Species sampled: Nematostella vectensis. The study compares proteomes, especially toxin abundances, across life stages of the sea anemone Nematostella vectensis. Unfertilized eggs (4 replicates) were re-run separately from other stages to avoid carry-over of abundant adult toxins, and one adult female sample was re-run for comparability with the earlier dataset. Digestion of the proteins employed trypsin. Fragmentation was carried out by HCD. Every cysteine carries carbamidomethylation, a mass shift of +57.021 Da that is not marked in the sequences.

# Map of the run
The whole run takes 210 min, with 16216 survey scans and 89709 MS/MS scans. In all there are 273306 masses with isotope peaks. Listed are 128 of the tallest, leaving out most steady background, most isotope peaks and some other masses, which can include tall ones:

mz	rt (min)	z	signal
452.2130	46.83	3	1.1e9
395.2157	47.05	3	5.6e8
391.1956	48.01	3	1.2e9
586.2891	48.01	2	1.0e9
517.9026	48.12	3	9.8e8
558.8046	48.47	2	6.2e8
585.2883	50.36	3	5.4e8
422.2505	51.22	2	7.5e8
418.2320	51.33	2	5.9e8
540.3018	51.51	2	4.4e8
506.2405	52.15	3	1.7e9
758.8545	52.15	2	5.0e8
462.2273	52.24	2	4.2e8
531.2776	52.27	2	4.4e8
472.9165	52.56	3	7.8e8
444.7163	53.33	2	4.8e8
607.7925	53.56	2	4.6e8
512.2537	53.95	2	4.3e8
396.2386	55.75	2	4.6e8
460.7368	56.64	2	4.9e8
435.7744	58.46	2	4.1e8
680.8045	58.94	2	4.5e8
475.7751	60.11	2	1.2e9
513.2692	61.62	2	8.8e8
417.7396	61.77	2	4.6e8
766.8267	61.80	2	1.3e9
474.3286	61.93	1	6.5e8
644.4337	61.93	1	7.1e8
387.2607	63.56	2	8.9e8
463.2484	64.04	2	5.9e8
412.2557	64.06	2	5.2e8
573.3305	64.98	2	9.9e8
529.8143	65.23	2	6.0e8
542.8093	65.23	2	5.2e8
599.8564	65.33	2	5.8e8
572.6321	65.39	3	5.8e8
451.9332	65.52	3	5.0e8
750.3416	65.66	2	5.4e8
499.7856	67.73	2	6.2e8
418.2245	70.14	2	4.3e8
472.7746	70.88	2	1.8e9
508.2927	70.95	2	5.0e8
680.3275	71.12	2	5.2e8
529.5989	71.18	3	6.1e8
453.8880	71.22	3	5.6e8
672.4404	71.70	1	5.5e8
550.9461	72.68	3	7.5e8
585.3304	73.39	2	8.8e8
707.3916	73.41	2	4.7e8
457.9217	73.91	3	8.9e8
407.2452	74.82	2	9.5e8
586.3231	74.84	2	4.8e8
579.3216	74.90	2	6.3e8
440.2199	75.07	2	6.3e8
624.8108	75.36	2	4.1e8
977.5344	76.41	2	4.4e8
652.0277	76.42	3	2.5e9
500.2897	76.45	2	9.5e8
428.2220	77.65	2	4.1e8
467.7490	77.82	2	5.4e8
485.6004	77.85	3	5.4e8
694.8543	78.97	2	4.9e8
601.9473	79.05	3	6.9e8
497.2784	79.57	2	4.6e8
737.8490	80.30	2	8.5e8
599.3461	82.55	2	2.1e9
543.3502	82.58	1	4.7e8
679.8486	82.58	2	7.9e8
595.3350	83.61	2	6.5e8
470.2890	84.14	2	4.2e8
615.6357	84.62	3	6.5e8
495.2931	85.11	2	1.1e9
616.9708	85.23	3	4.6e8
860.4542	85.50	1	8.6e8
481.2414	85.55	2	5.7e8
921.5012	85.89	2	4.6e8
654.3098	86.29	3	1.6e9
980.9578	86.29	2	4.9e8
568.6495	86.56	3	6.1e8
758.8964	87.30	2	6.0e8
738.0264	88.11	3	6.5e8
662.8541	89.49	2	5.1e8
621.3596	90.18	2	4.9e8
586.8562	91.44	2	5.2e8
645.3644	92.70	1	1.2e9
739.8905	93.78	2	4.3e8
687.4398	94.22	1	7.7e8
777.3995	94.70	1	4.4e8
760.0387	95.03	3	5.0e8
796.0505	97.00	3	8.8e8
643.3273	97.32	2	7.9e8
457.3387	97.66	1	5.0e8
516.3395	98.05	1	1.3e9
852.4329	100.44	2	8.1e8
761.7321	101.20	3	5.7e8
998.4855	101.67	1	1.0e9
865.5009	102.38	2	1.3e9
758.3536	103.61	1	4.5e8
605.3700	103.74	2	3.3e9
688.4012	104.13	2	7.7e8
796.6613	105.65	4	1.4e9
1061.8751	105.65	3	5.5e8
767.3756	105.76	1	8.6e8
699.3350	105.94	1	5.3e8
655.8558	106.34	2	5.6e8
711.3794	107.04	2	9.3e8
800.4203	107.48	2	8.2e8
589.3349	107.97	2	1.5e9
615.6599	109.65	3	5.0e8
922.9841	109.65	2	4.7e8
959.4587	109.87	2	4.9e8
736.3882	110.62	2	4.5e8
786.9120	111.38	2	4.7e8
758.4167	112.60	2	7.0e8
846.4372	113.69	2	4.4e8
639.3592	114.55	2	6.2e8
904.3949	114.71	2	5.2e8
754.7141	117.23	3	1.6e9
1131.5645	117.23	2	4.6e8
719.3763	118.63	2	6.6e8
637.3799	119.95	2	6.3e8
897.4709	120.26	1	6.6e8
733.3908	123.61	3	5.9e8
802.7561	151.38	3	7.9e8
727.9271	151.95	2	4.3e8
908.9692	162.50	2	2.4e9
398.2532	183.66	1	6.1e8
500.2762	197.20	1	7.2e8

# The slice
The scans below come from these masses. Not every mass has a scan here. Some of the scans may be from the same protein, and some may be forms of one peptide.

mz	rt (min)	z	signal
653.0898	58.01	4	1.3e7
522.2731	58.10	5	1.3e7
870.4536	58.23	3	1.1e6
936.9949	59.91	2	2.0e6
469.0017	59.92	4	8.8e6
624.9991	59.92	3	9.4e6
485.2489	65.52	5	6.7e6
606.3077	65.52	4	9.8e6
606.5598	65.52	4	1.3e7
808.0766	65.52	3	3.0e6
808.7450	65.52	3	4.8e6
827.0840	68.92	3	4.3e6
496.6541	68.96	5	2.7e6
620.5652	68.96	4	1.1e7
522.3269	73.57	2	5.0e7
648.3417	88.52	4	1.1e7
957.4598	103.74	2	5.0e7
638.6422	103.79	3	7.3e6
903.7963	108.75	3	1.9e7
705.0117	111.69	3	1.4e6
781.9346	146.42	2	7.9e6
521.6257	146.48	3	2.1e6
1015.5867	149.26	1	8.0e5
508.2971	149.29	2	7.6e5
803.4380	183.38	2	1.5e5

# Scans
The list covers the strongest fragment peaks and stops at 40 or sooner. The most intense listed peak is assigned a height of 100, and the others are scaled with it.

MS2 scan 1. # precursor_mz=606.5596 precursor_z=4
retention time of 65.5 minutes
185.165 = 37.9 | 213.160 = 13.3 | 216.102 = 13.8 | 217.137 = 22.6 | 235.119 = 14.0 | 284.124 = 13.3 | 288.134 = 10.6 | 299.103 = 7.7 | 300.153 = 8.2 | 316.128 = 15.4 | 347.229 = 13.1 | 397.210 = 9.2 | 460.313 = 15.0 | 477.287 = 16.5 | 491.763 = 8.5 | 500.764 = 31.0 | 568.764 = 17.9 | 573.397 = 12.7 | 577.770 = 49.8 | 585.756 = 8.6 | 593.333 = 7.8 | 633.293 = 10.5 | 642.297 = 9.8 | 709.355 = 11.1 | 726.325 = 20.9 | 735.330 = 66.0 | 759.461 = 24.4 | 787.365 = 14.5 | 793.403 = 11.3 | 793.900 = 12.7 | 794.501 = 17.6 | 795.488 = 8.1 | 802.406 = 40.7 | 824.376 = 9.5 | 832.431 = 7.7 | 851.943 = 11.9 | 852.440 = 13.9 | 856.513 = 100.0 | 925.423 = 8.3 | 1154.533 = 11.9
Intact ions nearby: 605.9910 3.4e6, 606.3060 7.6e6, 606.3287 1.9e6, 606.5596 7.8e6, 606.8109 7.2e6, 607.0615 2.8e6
Identified fragments: y(3) +TVK = 347.229, y(4) +L = 460.313, y(5) +I = 573.397, y(7) +GE = 759.461, y(8) +P = 856.513, y(9)^2 +P = 477.287, b(2) +WE = 316.128, b(10)^2 = 585.756, b(11)^2 +L = 642.297, b(13)^2 +EG = 735.330, b(17)^2 = 925.423, b(11)-H2O^2 = 633.293, b(13)-H2O^2 = 726.325, a(2) = 288.134, internal PH = 235.119, internal EGP = 284.124, internal LEG = 300.153, internal LEGP = 397.210
Peptide: WEPHTGHHTSLEGPPGEILTVK picked at isotope +1 [0.90]
From: GH18 domain-containing protein (NEMVEDRAFT_v1g177213, A7RFM3)

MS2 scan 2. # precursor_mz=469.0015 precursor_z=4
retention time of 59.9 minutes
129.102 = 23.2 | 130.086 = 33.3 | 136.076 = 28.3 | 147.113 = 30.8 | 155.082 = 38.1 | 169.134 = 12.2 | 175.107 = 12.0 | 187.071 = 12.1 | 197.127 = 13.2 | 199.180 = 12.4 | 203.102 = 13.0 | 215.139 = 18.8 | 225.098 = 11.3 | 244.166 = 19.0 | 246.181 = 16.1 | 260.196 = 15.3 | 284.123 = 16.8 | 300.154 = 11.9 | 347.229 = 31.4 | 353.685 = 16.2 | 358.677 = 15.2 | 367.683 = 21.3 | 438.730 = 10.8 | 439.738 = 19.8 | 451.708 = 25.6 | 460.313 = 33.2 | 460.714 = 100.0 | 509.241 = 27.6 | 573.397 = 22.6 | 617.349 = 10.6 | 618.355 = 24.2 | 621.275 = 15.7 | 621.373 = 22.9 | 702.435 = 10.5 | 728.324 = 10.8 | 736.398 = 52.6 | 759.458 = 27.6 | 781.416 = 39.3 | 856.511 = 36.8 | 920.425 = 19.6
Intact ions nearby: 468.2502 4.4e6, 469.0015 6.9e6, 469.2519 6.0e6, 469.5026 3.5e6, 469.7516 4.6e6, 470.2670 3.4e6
Identified fragments: y(1) +K = 147.113, y(2) +V = 246.181, y(3) +T = 347.229, y(4) +L = 460.313, y(5) +I = 573.397, y(6) +E = 702.435, y(7) +G = 759.458, y(8) +P = 856.511, b(6) = 621.275, b(7)^2 +L = 367.683, b(9) +EG = 920.425, b(9)^2 = 460.714, b(10)^2 +P = 509.241, y(1)-H2O = 129.102, y(1)-NH3 = 130.086, y(12)-NH3^2 = 618.355, b(7)-H2O^2 = 358.677, b(9)-H2O^2 = 451.708, internal GP = 155.082, internal EG = 187.071, internal LT-H2O = 197.127, internal LT = 215.139, internal EGP = 284.123, internal LEG = 300.154
Peptide: TGHHTSLEGPPGEILTVK [0.99]
From: GH18 domain-containing protein (NEMVEDRAFT_v1g177213, A7RFM3)

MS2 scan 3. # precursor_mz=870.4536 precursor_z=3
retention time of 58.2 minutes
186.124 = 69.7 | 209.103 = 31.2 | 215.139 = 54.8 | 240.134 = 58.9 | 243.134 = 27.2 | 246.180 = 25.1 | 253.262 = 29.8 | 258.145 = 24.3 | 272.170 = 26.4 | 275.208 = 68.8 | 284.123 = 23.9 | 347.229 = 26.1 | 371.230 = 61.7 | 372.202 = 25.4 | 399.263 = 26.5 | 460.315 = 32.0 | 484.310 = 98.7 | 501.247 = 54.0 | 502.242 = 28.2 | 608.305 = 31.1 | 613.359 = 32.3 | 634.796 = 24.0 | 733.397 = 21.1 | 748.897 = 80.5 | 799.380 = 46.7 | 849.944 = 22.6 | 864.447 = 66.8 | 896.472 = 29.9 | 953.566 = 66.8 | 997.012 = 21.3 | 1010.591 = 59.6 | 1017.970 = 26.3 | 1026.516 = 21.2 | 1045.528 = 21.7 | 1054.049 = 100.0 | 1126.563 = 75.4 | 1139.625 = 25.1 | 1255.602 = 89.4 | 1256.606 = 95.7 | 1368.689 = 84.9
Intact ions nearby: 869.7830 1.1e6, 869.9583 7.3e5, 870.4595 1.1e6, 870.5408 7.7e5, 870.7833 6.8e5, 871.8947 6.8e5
Identified fragments: y(2) +VK = 246.180, y(3) +T = 347.229, y(4) +L = 460.315, y(9) = 953.566, y(10) +G = 1010.591, y(11) +E = 1139.625, y(20)^2 = 1054.049, b(2) +GK = 186.124, b(3) +W = 372.202, b(4) +E = 501.247, b(11)^2 = 634.796, b(14)^2 +SLE = 799.380, b(19)^2 = 1017.970, y(7)-H2O^2 = 371.230, y(19)-NH3^2 = 997.012, y(20)-NH3^2 = 1045.528, internal EGP = 284.123
Peptide: GKWEPHTGHHTSLEGPPGEILTVK picked at isotope +2 [0.90]
From: GH18 domain-containing protein (NEMVEDRAFT_v1g177213, A7RFM3)

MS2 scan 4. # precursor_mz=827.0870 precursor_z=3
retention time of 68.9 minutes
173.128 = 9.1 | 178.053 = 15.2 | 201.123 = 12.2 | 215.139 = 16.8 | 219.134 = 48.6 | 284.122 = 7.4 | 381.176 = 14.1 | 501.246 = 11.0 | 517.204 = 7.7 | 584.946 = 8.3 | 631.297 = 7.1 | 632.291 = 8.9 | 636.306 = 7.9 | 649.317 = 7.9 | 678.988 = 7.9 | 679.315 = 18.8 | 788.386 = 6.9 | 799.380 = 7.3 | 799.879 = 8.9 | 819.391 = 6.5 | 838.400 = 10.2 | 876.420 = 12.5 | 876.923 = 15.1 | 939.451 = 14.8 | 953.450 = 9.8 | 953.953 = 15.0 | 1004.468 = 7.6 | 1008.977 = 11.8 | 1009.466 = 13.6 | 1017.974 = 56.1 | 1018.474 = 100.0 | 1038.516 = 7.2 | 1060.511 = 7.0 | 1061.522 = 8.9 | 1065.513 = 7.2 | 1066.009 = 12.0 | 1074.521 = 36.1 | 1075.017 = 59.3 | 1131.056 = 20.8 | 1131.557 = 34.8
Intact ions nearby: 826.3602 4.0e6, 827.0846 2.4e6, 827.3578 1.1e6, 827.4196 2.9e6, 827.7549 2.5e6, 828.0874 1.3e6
Identified fragments: y(2) +TV = 219.134, b(4) = 501.246, b(14)^2 = 799.380, b(16)^2 +GP = 876.420, b(18)^2 +PG = 953.450, b(19)^2 +E = 1017.974, b(20)^2 +I = 1074.521, b(21)^2 +L = 1131.056, y(2)-H2O = 201.123, b(19)-H2O^2 = 1008.977, b(19)-NH3^2 = 1009.466, b(20)-H2O^2 = 1065.513, b(20)-NH3^2 = 1066.009, internal EGP = 284.122, internal EGPP = 381.176, b(14)^2 iso1 = 799.879, b(16)^2 iso1 = 876.923, b(18)^2 iso1 = 953.953, b(19)^2 iso1 = 1018.474, b(20)^2 iso1 = 1075.017, b(21)^2 iso1 = 1131.557
Peptide: GKWEPHTGHHTSLEGPPGEILTV [0.90]
From: GH18 domain-containing protein (NEMVEDRAFT_v1g177213, A7RFM3)

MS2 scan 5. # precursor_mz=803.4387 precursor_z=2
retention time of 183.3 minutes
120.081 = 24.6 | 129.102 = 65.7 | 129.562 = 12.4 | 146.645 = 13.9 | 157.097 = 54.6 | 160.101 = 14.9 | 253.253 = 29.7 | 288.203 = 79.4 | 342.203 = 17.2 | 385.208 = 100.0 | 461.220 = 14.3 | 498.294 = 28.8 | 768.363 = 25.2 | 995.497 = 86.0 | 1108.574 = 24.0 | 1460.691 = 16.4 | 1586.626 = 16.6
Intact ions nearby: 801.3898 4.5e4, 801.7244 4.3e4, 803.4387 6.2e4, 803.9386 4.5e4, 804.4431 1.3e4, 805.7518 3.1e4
Identified fragments: y(2) +LR = 288.203, y(6) = 768.363, y(8) +NL = 995.497, y(9) +I = 1108.574, b(1) +(carb)-I = 157.097, b(3) +LD = 385.208, b(4) +L = 498.294, a(1) = 129.102, internal LDL = 342.203
Peptide: (carb)-ILDLINLMAYDLR [0.90]
From: GH18 domain-containing protein (NEMVEDRAFT_v1g177213, A7RFM3)

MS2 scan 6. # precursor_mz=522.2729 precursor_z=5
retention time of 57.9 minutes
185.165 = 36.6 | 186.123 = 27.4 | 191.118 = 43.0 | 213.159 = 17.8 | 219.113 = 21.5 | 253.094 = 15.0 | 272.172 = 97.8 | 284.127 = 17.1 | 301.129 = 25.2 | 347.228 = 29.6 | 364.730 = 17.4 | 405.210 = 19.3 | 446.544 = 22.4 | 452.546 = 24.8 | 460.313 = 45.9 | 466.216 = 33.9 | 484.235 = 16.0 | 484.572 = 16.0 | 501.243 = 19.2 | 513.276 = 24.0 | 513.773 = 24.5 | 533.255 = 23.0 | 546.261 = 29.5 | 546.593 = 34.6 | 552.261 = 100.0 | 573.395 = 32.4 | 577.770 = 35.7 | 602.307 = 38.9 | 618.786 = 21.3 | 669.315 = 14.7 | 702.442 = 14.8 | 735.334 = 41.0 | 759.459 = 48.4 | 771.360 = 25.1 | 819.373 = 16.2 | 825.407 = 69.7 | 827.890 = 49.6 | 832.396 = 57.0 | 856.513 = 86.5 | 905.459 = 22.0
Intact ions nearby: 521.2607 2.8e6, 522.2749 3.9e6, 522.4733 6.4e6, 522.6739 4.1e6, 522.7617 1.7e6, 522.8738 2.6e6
Compared with scan 2, this peptide measures about 734.35 Da heavier. Shared peaks include that scan's y(3), y(4), y(5), y(6), y(7) and y(8). Shifted by that mass, divided by the ion's charge: scan 2's b(9)^2 to 827.890 (b(15)^2 here).
Identified fragments: y(3) +TVK = 347.228, y(4) +L = 460.313, y(5) +I = 573.395, y(6) +E = 702.442, y(7) +G = 759.459, y(8) +P = 856.513, b(2) +GK = 186.123, b(4) +WE = 501.243, b(12)^3 = 452.546, b(14)^3 +LE = 533.255, b(15)^2 +G = 827.890, b(15)^3 = 552.261, b(7)-NH3 = 819.373, b(12)-H2O^2 = 669.315
Peptide: GKWEPHTGHHTSLEGPPGEILTVK [0.90]
From: GH18 domain-containing protein (NEMVEDRAFT_v1g177213, A7RFM3)

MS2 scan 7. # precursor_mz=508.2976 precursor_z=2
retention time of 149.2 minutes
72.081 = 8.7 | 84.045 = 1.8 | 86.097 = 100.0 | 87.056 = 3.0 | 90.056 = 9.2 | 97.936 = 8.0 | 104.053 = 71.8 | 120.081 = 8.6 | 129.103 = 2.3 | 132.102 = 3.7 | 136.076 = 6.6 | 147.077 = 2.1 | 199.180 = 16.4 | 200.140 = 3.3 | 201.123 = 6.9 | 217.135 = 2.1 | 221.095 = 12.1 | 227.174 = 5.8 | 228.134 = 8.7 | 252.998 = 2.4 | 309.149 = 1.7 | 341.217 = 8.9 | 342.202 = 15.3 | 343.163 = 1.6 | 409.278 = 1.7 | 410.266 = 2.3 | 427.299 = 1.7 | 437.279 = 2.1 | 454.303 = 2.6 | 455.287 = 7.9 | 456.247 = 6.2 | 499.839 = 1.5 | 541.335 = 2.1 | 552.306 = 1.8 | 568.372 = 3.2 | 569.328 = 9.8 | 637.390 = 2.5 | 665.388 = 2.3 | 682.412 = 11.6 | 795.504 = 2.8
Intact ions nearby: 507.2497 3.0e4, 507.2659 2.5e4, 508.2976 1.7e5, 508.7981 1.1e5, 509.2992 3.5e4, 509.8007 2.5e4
Identified fragments: y(1) +A = 90.056, y(2) +M = 221.095, b(2) +IL = 227.174, b(3) +D = 342.202, b(4) +L = 455.287, b(5) +I = 568.372, b(6) +N = 682.412, b(7) +L = 795.504, b(4)-H2O = 437.279, b(6)-NH3 = 665.388, a(2) = 199.180, internal IN-CO = 200.140, internal IN = 228.134, internal LIN = 341.217, internal LINL = 454.303, internal DLIN = 456.247, imm L/I = 86.097, imm N = 87.056, imm M = 104.053
Peptide: ILDLINLMA [0.99]
From: GH18 domain-containing protein (NEMVEDRAFT_v1g177213, A7RFM3)

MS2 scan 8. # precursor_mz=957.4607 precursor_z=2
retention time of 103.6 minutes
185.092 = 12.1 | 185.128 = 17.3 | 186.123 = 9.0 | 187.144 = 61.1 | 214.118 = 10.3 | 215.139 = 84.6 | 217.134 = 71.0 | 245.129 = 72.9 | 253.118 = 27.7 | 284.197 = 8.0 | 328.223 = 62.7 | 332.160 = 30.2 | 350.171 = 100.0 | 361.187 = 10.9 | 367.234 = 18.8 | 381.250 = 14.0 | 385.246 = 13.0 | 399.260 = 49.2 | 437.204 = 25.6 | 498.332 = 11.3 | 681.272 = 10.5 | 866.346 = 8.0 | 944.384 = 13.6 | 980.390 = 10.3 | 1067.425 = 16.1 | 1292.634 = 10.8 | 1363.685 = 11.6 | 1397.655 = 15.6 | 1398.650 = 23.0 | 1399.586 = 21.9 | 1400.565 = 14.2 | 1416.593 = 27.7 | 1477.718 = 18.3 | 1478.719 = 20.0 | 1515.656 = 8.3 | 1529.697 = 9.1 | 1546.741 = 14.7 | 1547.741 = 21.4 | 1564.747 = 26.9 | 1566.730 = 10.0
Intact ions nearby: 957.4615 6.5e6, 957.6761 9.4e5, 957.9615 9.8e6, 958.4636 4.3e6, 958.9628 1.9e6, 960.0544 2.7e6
Identified fragments: y(2) +FS = 253.118, y(3) +P = 350.171, y(4) +S = 437.204, y(13) = 1416.593, y(14) +V = 1515.656, b(2) +TL = 215.139, b(3) +L = 328.223, b(4) +A = 399.260, b(5) +V = 498.332, b(12) = 1292.634, b(13) +A = 1363.685, b(14) +N = 1477.718, b(15) +S = 1564.747, y(3)-H2O = 332.160, b(4)-H2O = 381.250, b(15)-H2O = 1546.741, a(2) = 187.144, internal SP = 185.092, internal LA = 185.128, internal VGG = 214.118, internal PF-CO = 217.134, internal PF = 245.129, internal LAV = 284.197, b(14) iso1 = 1478.719, b(15)-H2O iso1 = 1547.741
Peptide: TLLAVGGWNHENANSPFS [0.99]
From: GH18 domain-containing protein (NEMVEDRAFT_v1g177213, A7RFM3)

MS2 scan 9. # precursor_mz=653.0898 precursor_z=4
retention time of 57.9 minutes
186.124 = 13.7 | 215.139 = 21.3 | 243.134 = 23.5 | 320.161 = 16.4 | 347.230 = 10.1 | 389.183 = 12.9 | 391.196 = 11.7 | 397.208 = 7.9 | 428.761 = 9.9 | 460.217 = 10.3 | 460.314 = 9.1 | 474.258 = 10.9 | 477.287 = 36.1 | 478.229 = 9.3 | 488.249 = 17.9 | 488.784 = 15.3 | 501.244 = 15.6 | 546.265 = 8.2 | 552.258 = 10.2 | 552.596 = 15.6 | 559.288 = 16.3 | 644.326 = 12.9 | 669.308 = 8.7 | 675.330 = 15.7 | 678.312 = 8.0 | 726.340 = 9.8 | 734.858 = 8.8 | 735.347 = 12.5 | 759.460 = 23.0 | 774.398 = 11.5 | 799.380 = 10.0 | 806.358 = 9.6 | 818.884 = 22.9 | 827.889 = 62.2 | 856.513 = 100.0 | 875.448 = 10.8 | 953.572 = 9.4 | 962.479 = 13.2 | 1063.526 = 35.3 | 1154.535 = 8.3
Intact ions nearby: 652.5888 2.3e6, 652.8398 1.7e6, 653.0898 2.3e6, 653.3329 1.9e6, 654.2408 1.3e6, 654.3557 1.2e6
Identified fragments: y(3) +TVK = 347.230, y(4) +L = 460.314, y(7) +GEI = 759.460, y(8) +P = 856.513, y(8)^2 = 428.761, y(9) +P = 953.572, y(9)^2 = 477.287, b(2) +GK = 186.124, b(4) +WE = 501.244, b(6) +PH = 735.347, b(12)^2 = 678.312, b(13)^2 +L = 734.858, b(14)^2 +E = 799.380, b(15)^2 +G = 827.889, b(15)^3 = 552.258, b(12)-H2O^2 = 669.308, b(13)-NH3^2 = 726.340, b(15)-H2O^2 = 818.884, internal LT = 215.139, internal LE = 243.134, internal LEGP = 397.208, b(15)^3 iso1 = 552.596
Peptide: GKWEPHTGHHTSLEGPPGEILTVK picked at isotope +2 [0.90]
From: GH18 domain-containing protein (NEMVEDRAFT_v1g177213, A7RFM3)

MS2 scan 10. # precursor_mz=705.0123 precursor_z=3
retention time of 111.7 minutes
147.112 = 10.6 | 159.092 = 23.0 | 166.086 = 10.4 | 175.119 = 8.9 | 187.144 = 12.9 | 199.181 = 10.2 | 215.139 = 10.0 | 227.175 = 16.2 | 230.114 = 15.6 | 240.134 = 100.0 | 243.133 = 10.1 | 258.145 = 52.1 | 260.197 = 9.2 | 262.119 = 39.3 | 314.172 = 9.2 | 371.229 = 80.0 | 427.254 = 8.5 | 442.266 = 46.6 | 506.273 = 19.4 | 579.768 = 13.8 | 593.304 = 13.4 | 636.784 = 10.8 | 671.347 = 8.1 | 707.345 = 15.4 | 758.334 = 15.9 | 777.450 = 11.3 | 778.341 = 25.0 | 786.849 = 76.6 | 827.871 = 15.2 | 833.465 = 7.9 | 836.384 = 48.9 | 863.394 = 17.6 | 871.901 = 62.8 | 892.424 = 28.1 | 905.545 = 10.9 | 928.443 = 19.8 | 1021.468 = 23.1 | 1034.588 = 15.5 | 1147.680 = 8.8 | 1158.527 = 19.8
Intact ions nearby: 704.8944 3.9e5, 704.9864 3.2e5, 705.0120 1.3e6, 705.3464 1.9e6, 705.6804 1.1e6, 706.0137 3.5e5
Identified fragments: y(1) +R = 175.119, y(4) +PFS = 506.273, y(5) +S = 593.304, y(6) +N = 707.345, y(8) +NA = 892.424, y(9) +E = 1021.468, y(10) +H = 1158.527, y(10)^2 = 579.768, y(11)^2 +N = 636.784, y(13)^2 +GW = 758.334, y(14)^2 +G = 786.849, y(15)^2 +V = 836.384, y(16)^2 +A = 871.901, y(17)^2 +L = 928.443, b(2) +(carb)-TL = 258.145, b(3) +L = 371.229, b(4) +A = 442.266, y(14)-NH3^2 = 778.341, y(15)-NH3^2 = 827.871, y(16)-NH3^2 = 863.394, b(2)-H2O = 240.134, internal LL-CO = 199.181, internal LL = 227.175, imm W = 159.092
Peptide: (carb)-TLLAVGGWNHENANSPFSR [0.90]
From: GH18 domain-containing protein (NEMVEDRAFT_v1g177213, A7RFM3)

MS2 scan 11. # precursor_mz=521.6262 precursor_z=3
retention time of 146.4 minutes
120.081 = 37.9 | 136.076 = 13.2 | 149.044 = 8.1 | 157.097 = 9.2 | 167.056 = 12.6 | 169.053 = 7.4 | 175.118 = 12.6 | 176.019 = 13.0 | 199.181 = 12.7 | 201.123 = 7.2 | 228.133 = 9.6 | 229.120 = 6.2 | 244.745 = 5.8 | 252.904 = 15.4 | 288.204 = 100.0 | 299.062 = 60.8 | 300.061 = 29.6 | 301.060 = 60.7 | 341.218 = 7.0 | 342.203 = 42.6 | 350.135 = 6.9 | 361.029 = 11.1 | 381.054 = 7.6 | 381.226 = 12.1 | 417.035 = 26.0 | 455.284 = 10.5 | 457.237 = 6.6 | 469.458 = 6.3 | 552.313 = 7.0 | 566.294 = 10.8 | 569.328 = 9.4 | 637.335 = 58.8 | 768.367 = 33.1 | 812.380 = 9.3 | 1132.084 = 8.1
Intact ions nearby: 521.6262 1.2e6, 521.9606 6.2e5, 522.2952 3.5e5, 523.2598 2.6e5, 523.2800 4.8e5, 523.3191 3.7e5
Against scan 5, the neutral mass is about 43.01 Da lighter. Recurring here: scan 5's y(2) and y(6). Moved by the same mass: scan 5's b(3) to 342.203, b(4) to 455.284.
Identified fragments: y(1) +R = 175.118, y(2) +L = 288.204, y(4) +YD = 566.294, y(5) +A = 637.335, y(6) +M = 768.367, b(3) +ILD = 342.203, b(4) +L = 455.284, a(2) = 199.181, internal LD-CO = 201.123, internal IN = 228.133, internal LD = 229.120, internal LIN = 341.218, internal AYD = 350.135, imm Y = 136.076
Peptide: ILDLINLMAYDLR [0.99]
From: GH18 domain-containing protein (NEMVEDRAFT_v1g177213, A7RFM3)

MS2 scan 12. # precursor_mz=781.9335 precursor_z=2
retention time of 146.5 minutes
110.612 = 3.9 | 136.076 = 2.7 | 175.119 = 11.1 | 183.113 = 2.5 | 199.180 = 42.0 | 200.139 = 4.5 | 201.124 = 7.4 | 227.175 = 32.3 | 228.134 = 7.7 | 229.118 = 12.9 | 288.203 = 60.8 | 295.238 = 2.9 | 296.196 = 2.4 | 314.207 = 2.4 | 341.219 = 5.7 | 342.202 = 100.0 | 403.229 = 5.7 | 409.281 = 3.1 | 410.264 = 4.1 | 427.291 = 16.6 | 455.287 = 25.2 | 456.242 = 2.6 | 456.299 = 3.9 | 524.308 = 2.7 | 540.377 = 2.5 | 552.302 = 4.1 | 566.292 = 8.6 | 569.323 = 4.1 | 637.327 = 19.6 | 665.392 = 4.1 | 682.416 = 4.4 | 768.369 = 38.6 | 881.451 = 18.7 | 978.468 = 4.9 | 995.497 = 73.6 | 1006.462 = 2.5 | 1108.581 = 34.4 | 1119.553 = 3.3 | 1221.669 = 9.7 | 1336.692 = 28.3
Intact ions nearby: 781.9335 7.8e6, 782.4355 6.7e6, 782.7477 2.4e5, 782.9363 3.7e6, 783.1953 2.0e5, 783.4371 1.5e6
Same neutral mass as scan 11, in a different charge state and at about the same time. Recurring here: scan 11's b(3), b(4), y(1), y(2), y(4), y(5) and y(6).
Identified fragments: y(1) +R = 175.119, y(2) +L = 288.203, y(3) +D = 403.229, y(4) +Y = 566.292, y(5) +A = 637.327, y(6) +M = 768.369, y(7) +L = 881.451, y(8) +N = 995.497, y(9) +I = 1108.581, y(10) +L = 1221.669, y(11) +D = 1336.692, b(2) +IL = 227.175, b(3) +D = 342.202, b(4) +L = 455.287, b(6) +IN = 682.416, y(8)-NH3 = 978.468, b(6)-NH3 = 665.392, a(2) = 199.180, a(3) = 314.207, a(4) = 427.291, internal IN-CO = 200.139, internal LD-CO = 201.124, internal IN = 228.134, internal LD = 229.118, internal LIN = 341.219, internal DLIN = 456.242, imm Y = 136.076
Peptide: ILDLINLMAYDLR [0.99]
From: GH18 domain-containing protein (NEMVEDRAFT_v1g177213, A7RFM3)

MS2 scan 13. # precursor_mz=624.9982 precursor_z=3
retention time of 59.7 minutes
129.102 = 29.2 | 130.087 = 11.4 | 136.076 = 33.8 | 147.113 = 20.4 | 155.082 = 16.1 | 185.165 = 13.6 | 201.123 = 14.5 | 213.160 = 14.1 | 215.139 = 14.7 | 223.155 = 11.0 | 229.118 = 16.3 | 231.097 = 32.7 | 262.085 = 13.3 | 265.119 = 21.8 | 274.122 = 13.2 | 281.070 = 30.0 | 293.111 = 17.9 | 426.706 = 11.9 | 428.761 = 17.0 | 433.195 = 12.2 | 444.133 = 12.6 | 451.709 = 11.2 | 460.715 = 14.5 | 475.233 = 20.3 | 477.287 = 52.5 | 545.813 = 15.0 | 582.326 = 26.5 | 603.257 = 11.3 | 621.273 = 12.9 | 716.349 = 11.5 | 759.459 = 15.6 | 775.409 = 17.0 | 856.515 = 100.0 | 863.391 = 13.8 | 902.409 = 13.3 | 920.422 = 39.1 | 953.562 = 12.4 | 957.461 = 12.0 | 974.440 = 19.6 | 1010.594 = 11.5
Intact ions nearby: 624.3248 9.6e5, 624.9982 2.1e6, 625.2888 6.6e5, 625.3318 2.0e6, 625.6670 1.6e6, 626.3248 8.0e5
The same neutral mass as scan 2, at another charge and at about the same time. The peaks in common include scan 2's b(6), b(9), b(9)^2, y(1), y(7) and y(8).
Identified fragments: y(1) +K = 147.113, y(7) = 759.459, y(8) +P = 856.515, y(8)^2 = 428.761, y(9) +P = 953.562, y(9)^2 = 477.287, y(10) +G = 1010.594, b(4) = 433.195, b(6) +TS = 621.273, b(8) +LE = 863.391, b(9) +G = 920.422, b(9)^2 = 460.715, y(1)-H2O = 129.102, y(1)-NH3 = 130.087, b(6)-H2O = 603.257, b(7)-H2O = 716.349, b(9)-H2O = 902.409, b(9)-H2O^2 = 451.709, internal GP = 155.082, internal SL = 201.123, internal LT = 215.139
Peptide: TGHHTSLEGPPGEILTVK [0.90]
From: GH18 domain-containing protein (NEMVEDRAFT_v1g177213, A7RFM3)

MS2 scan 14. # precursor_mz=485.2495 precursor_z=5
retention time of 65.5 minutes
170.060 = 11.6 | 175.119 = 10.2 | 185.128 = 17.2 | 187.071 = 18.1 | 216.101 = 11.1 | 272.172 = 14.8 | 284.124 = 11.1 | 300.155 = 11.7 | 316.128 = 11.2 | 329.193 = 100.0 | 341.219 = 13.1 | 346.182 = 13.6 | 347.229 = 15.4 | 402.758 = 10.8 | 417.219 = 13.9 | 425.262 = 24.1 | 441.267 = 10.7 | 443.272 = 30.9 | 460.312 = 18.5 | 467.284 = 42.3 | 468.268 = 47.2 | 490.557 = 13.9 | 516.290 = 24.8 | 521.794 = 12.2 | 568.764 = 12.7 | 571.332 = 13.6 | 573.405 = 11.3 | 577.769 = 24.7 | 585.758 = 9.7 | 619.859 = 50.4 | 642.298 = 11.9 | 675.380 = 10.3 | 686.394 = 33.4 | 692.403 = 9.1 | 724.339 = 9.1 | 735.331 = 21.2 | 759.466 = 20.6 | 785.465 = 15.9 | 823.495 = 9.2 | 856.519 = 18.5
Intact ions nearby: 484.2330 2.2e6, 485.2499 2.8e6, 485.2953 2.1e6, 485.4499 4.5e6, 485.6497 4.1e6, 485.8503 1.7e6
Against scan 6, the neutral mass is about 185.12 Da lighter. Shared peaks include scan 6's y(3), y(4), y(5), y(7) and y(8). Shifted by that mass, divided by the ion's charge: that scan's b(4) to 316.128 (b(2) here), b(15)^2 to 735.331 (b(13)^2 here), b(15)^3 to 490.557 (b(13)^3 here).
Identified fragments: y(3) +TVK = 347.229, y(4) +L = 460.312, y(5) +I = 573.405, y(7) +GE = 759.466, y(8) +P = 856.519, b(2) +WE = 316.128, b(10)^2 = 585.758, b(11)^2 +L = 642.298, b(13)^2 +EG = 735.331, b(13)^3 = 490.557
Peptide: WEPHTGHHTSLEGPPGEILTVK [0.90]
From: GH18 domain-containing protein (NEMVEDRAFT_v1g177213, A7RFM3)
Apparently also in the isolation window: ALVGIVAGGGR (2+), giving y(1) = 175.119, b(2) = 185.128, b(4) = 341.219, y(4) = 346.182, y(5) = 417.219, y(6) = 516.290, y(8) = 686.394, y(9) = 785.465

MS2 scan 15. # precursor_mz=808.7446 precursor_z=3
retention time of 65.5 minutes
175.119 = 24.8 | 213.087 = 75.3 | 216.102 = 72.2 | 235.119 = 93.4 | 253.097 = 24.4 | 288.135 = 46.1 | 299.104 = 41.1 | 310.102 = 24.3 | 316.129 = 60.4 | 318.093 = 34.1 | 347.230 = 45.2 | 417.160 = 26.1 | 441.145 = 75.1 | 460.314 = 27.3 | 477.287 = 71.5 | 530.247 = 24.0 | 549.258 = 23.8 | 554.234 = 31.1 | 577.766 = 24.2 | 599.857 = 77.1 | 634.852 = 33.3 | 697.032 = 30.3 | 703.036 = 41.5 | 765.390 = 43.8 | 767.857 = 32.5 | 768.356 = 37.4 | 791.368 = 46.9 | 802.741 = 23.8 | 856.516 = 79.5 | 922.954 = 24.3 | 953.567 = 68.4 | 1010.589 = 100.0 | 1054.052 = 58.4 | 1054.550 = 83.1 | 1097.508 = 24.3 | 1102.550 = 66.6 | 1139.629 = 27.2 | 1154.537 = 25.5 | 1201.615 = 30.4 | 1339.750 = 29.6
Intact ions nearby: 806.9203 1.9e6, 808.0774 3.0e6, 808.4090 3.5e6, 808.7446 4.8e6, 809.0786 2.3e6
Identified fragments: y(3) +TVK = 347.230, y(4) +L = 460.314, y(8) = 856.516, y(9) +P = 953.567, y(9)^2 = 477.287, y(10) +G = 1010.589, y(11) +E = 1139.629, y(13) +SL = 1339.750, y(20)^2 = 1054.052, y(20)^3 = 703.036, b(2) +WE = 316.129, a(2) = 288.135, internal PHTGH = 530.247, y(20)^2 iso1 = 1054.550
Peptide: WEPHTGHHTSLEGPPGEILTVK picked at isotope +2 [0.90]
From: GH18 domain-containing protein (NEMVEDRAFT_v1g177213, A7RFM3)

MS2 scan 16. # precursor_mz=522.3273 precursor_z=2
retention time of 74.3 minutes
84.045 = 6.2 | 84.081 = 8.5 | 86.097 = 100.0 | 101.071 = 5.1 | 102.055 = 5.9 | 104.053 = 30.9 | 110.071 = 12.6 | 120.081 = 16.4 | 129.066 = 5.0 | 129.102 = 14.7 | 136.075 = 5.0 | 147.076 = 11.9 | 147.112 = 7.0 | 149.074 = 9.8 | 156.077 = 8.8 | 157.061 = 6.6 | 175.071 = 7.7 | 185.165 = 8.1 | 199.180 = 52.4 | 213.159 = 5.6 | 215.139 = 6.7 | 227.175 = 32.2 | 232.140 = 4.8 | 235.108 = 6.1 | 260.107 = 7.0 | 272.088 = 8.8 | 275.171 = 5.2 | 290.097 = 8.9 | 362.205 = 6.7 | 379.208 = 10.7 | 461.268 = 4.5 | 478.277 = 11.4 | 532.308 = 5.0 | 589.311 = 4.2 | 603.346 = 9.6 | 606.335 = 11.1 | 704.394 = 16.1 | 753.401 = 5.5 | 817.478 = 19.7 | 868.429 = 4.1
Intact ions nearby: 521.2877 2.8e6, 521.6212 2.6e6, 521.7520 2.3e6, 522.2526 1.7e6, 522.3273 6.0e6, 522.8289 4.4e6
Identified fragments: y(1) +K = 147.112, y(3) +AG = 275.171, y(4) +S = 362.205, y(5) +V = 461.268, y(6) +A = 532.308, y(7) +A = 603.346, y(8) +T = 704.394, y(9) +L = 817.478, b(2) +LL = 227.175, y(1)-H2O = 129.102, a(2) = 199.180, internal AG-CO = 101.071, internal AG = 129.066, internal LT = 215.139, imm K-NH3 = 84.081, imm L/I = 86.097
Peptide: LLLTAAVSAGK [0.99]
From: GH18 domain-containing protein (NEMVEDRAFT_v1g177213, A7RFM3)

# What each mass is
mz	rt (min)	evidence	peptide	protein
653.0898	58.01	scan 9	GKWEPHTGHHTSLEGPPGEILTVK picked at isotope +2	GH18 domain-containing protein (A7RFM3)
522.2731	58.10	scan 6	GKWEPHTGHHTSLEGPPGEILTVK	GH18 domain-containing protein (A7RFM3)
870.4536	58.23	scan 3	GKWEPHTGHHTSLEGPPGEILTVK picked at isotope +2	GH18 domain-containing protein (A7RFM3)
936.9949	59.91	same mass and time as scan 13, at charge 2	TGHHTSLEGPPGEILTVK	GH18 domain-containing protein (A7RFM3)
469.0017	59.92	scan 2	TGHHTSLEGPPGEILTVK	GH18 domain-containing protein (A7RFM3)
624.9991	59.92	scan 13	TGHHTSLEGPPGEILTVK	GH18 domain-containing protein (A7RFM3)
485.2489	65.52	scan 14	WEPHTGHHTSLEGPPGEILTVK	GH18 domain-containing protein (A7RFM3)
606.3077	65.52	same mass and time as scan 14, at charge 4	WEPHTGHHTSLEGPPGEILTVK	GH18 domain-containing protein (A7RFM3)
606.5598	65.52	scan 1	WEPHTGHHTSLEGPPGEILTVK picked at isotope +1	GH18 domain-containing protein (A7RFM3)
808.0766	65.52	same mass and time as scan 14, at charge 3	WEPHTGHHTSLEGPPGEILTVK	GH18 domain-containing protein (A7RFM3)
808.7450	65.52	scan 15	WEPHTGHHTSLEGPPGEILTVK picked at isotope +2	GH18 domain-containing protein (A7RFM3)
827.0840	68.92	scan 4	GKWEPHTGHHTSLEGPPGEILTV	GH18 domain-containing protein (A7RFM3)
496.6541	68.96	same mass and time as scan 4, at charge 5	GKWEPHTGHHTSLEGPPGEILTV	GH18 domain-containing protein (A7RFM3)
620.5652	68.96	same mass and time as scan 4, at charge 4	GKWEPHTGHHTSLEGPPGEILTV	GH18 domain-containing protein (A7RFM3)
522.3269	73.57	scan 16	LLLTAAVSAGK	GH18 domain-containing protein (A7RFM3)
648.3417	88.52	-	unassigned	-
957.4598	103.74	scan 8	TLLAVGGWNHENANSPFS	GH18 domain-containing protein (A7RFM3)
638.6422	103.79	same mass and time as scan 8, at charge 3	TLLAVGGWNHENANSPFS	GH18 domain-containing protein (A7RFM3)
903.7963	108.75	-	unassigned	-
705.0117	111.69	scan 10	(carb)-TLLAVGGWNHENANSPFSR	GH18 domain-containing protein (A7RFM3)
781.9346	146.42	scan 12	ILDLINLMAYDLR	GH18 domain-containing protein (A7RFM3)
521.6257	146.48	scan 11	ILDLINLMAYDLR	GH18 domain-containing protein (A7RFM3)
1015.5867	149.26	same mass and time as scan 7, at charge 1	ILDLINLMA	GH18 domain-containing protein (A7RFM3)
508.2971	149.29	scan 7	ILDLINLMA	GH18 domain-containing protein (A7RFM3)
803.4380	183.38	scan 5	(carb)-ILDLINLMAYDLR	GH18 domain-containing protein (A7RFM3)

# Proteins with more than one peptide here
- Scans 1, 2, 3, 4, 5, 6, 7, 8, 9, 10, 11, 12, 13, 14, 15 and 16: 9 peptides of GH18 domain-containing protein (NEMVEDRAFT_v1g177213, A7RFM3). These scans cover residues 90-108, 179-189 and 204-240 of its 474 residues.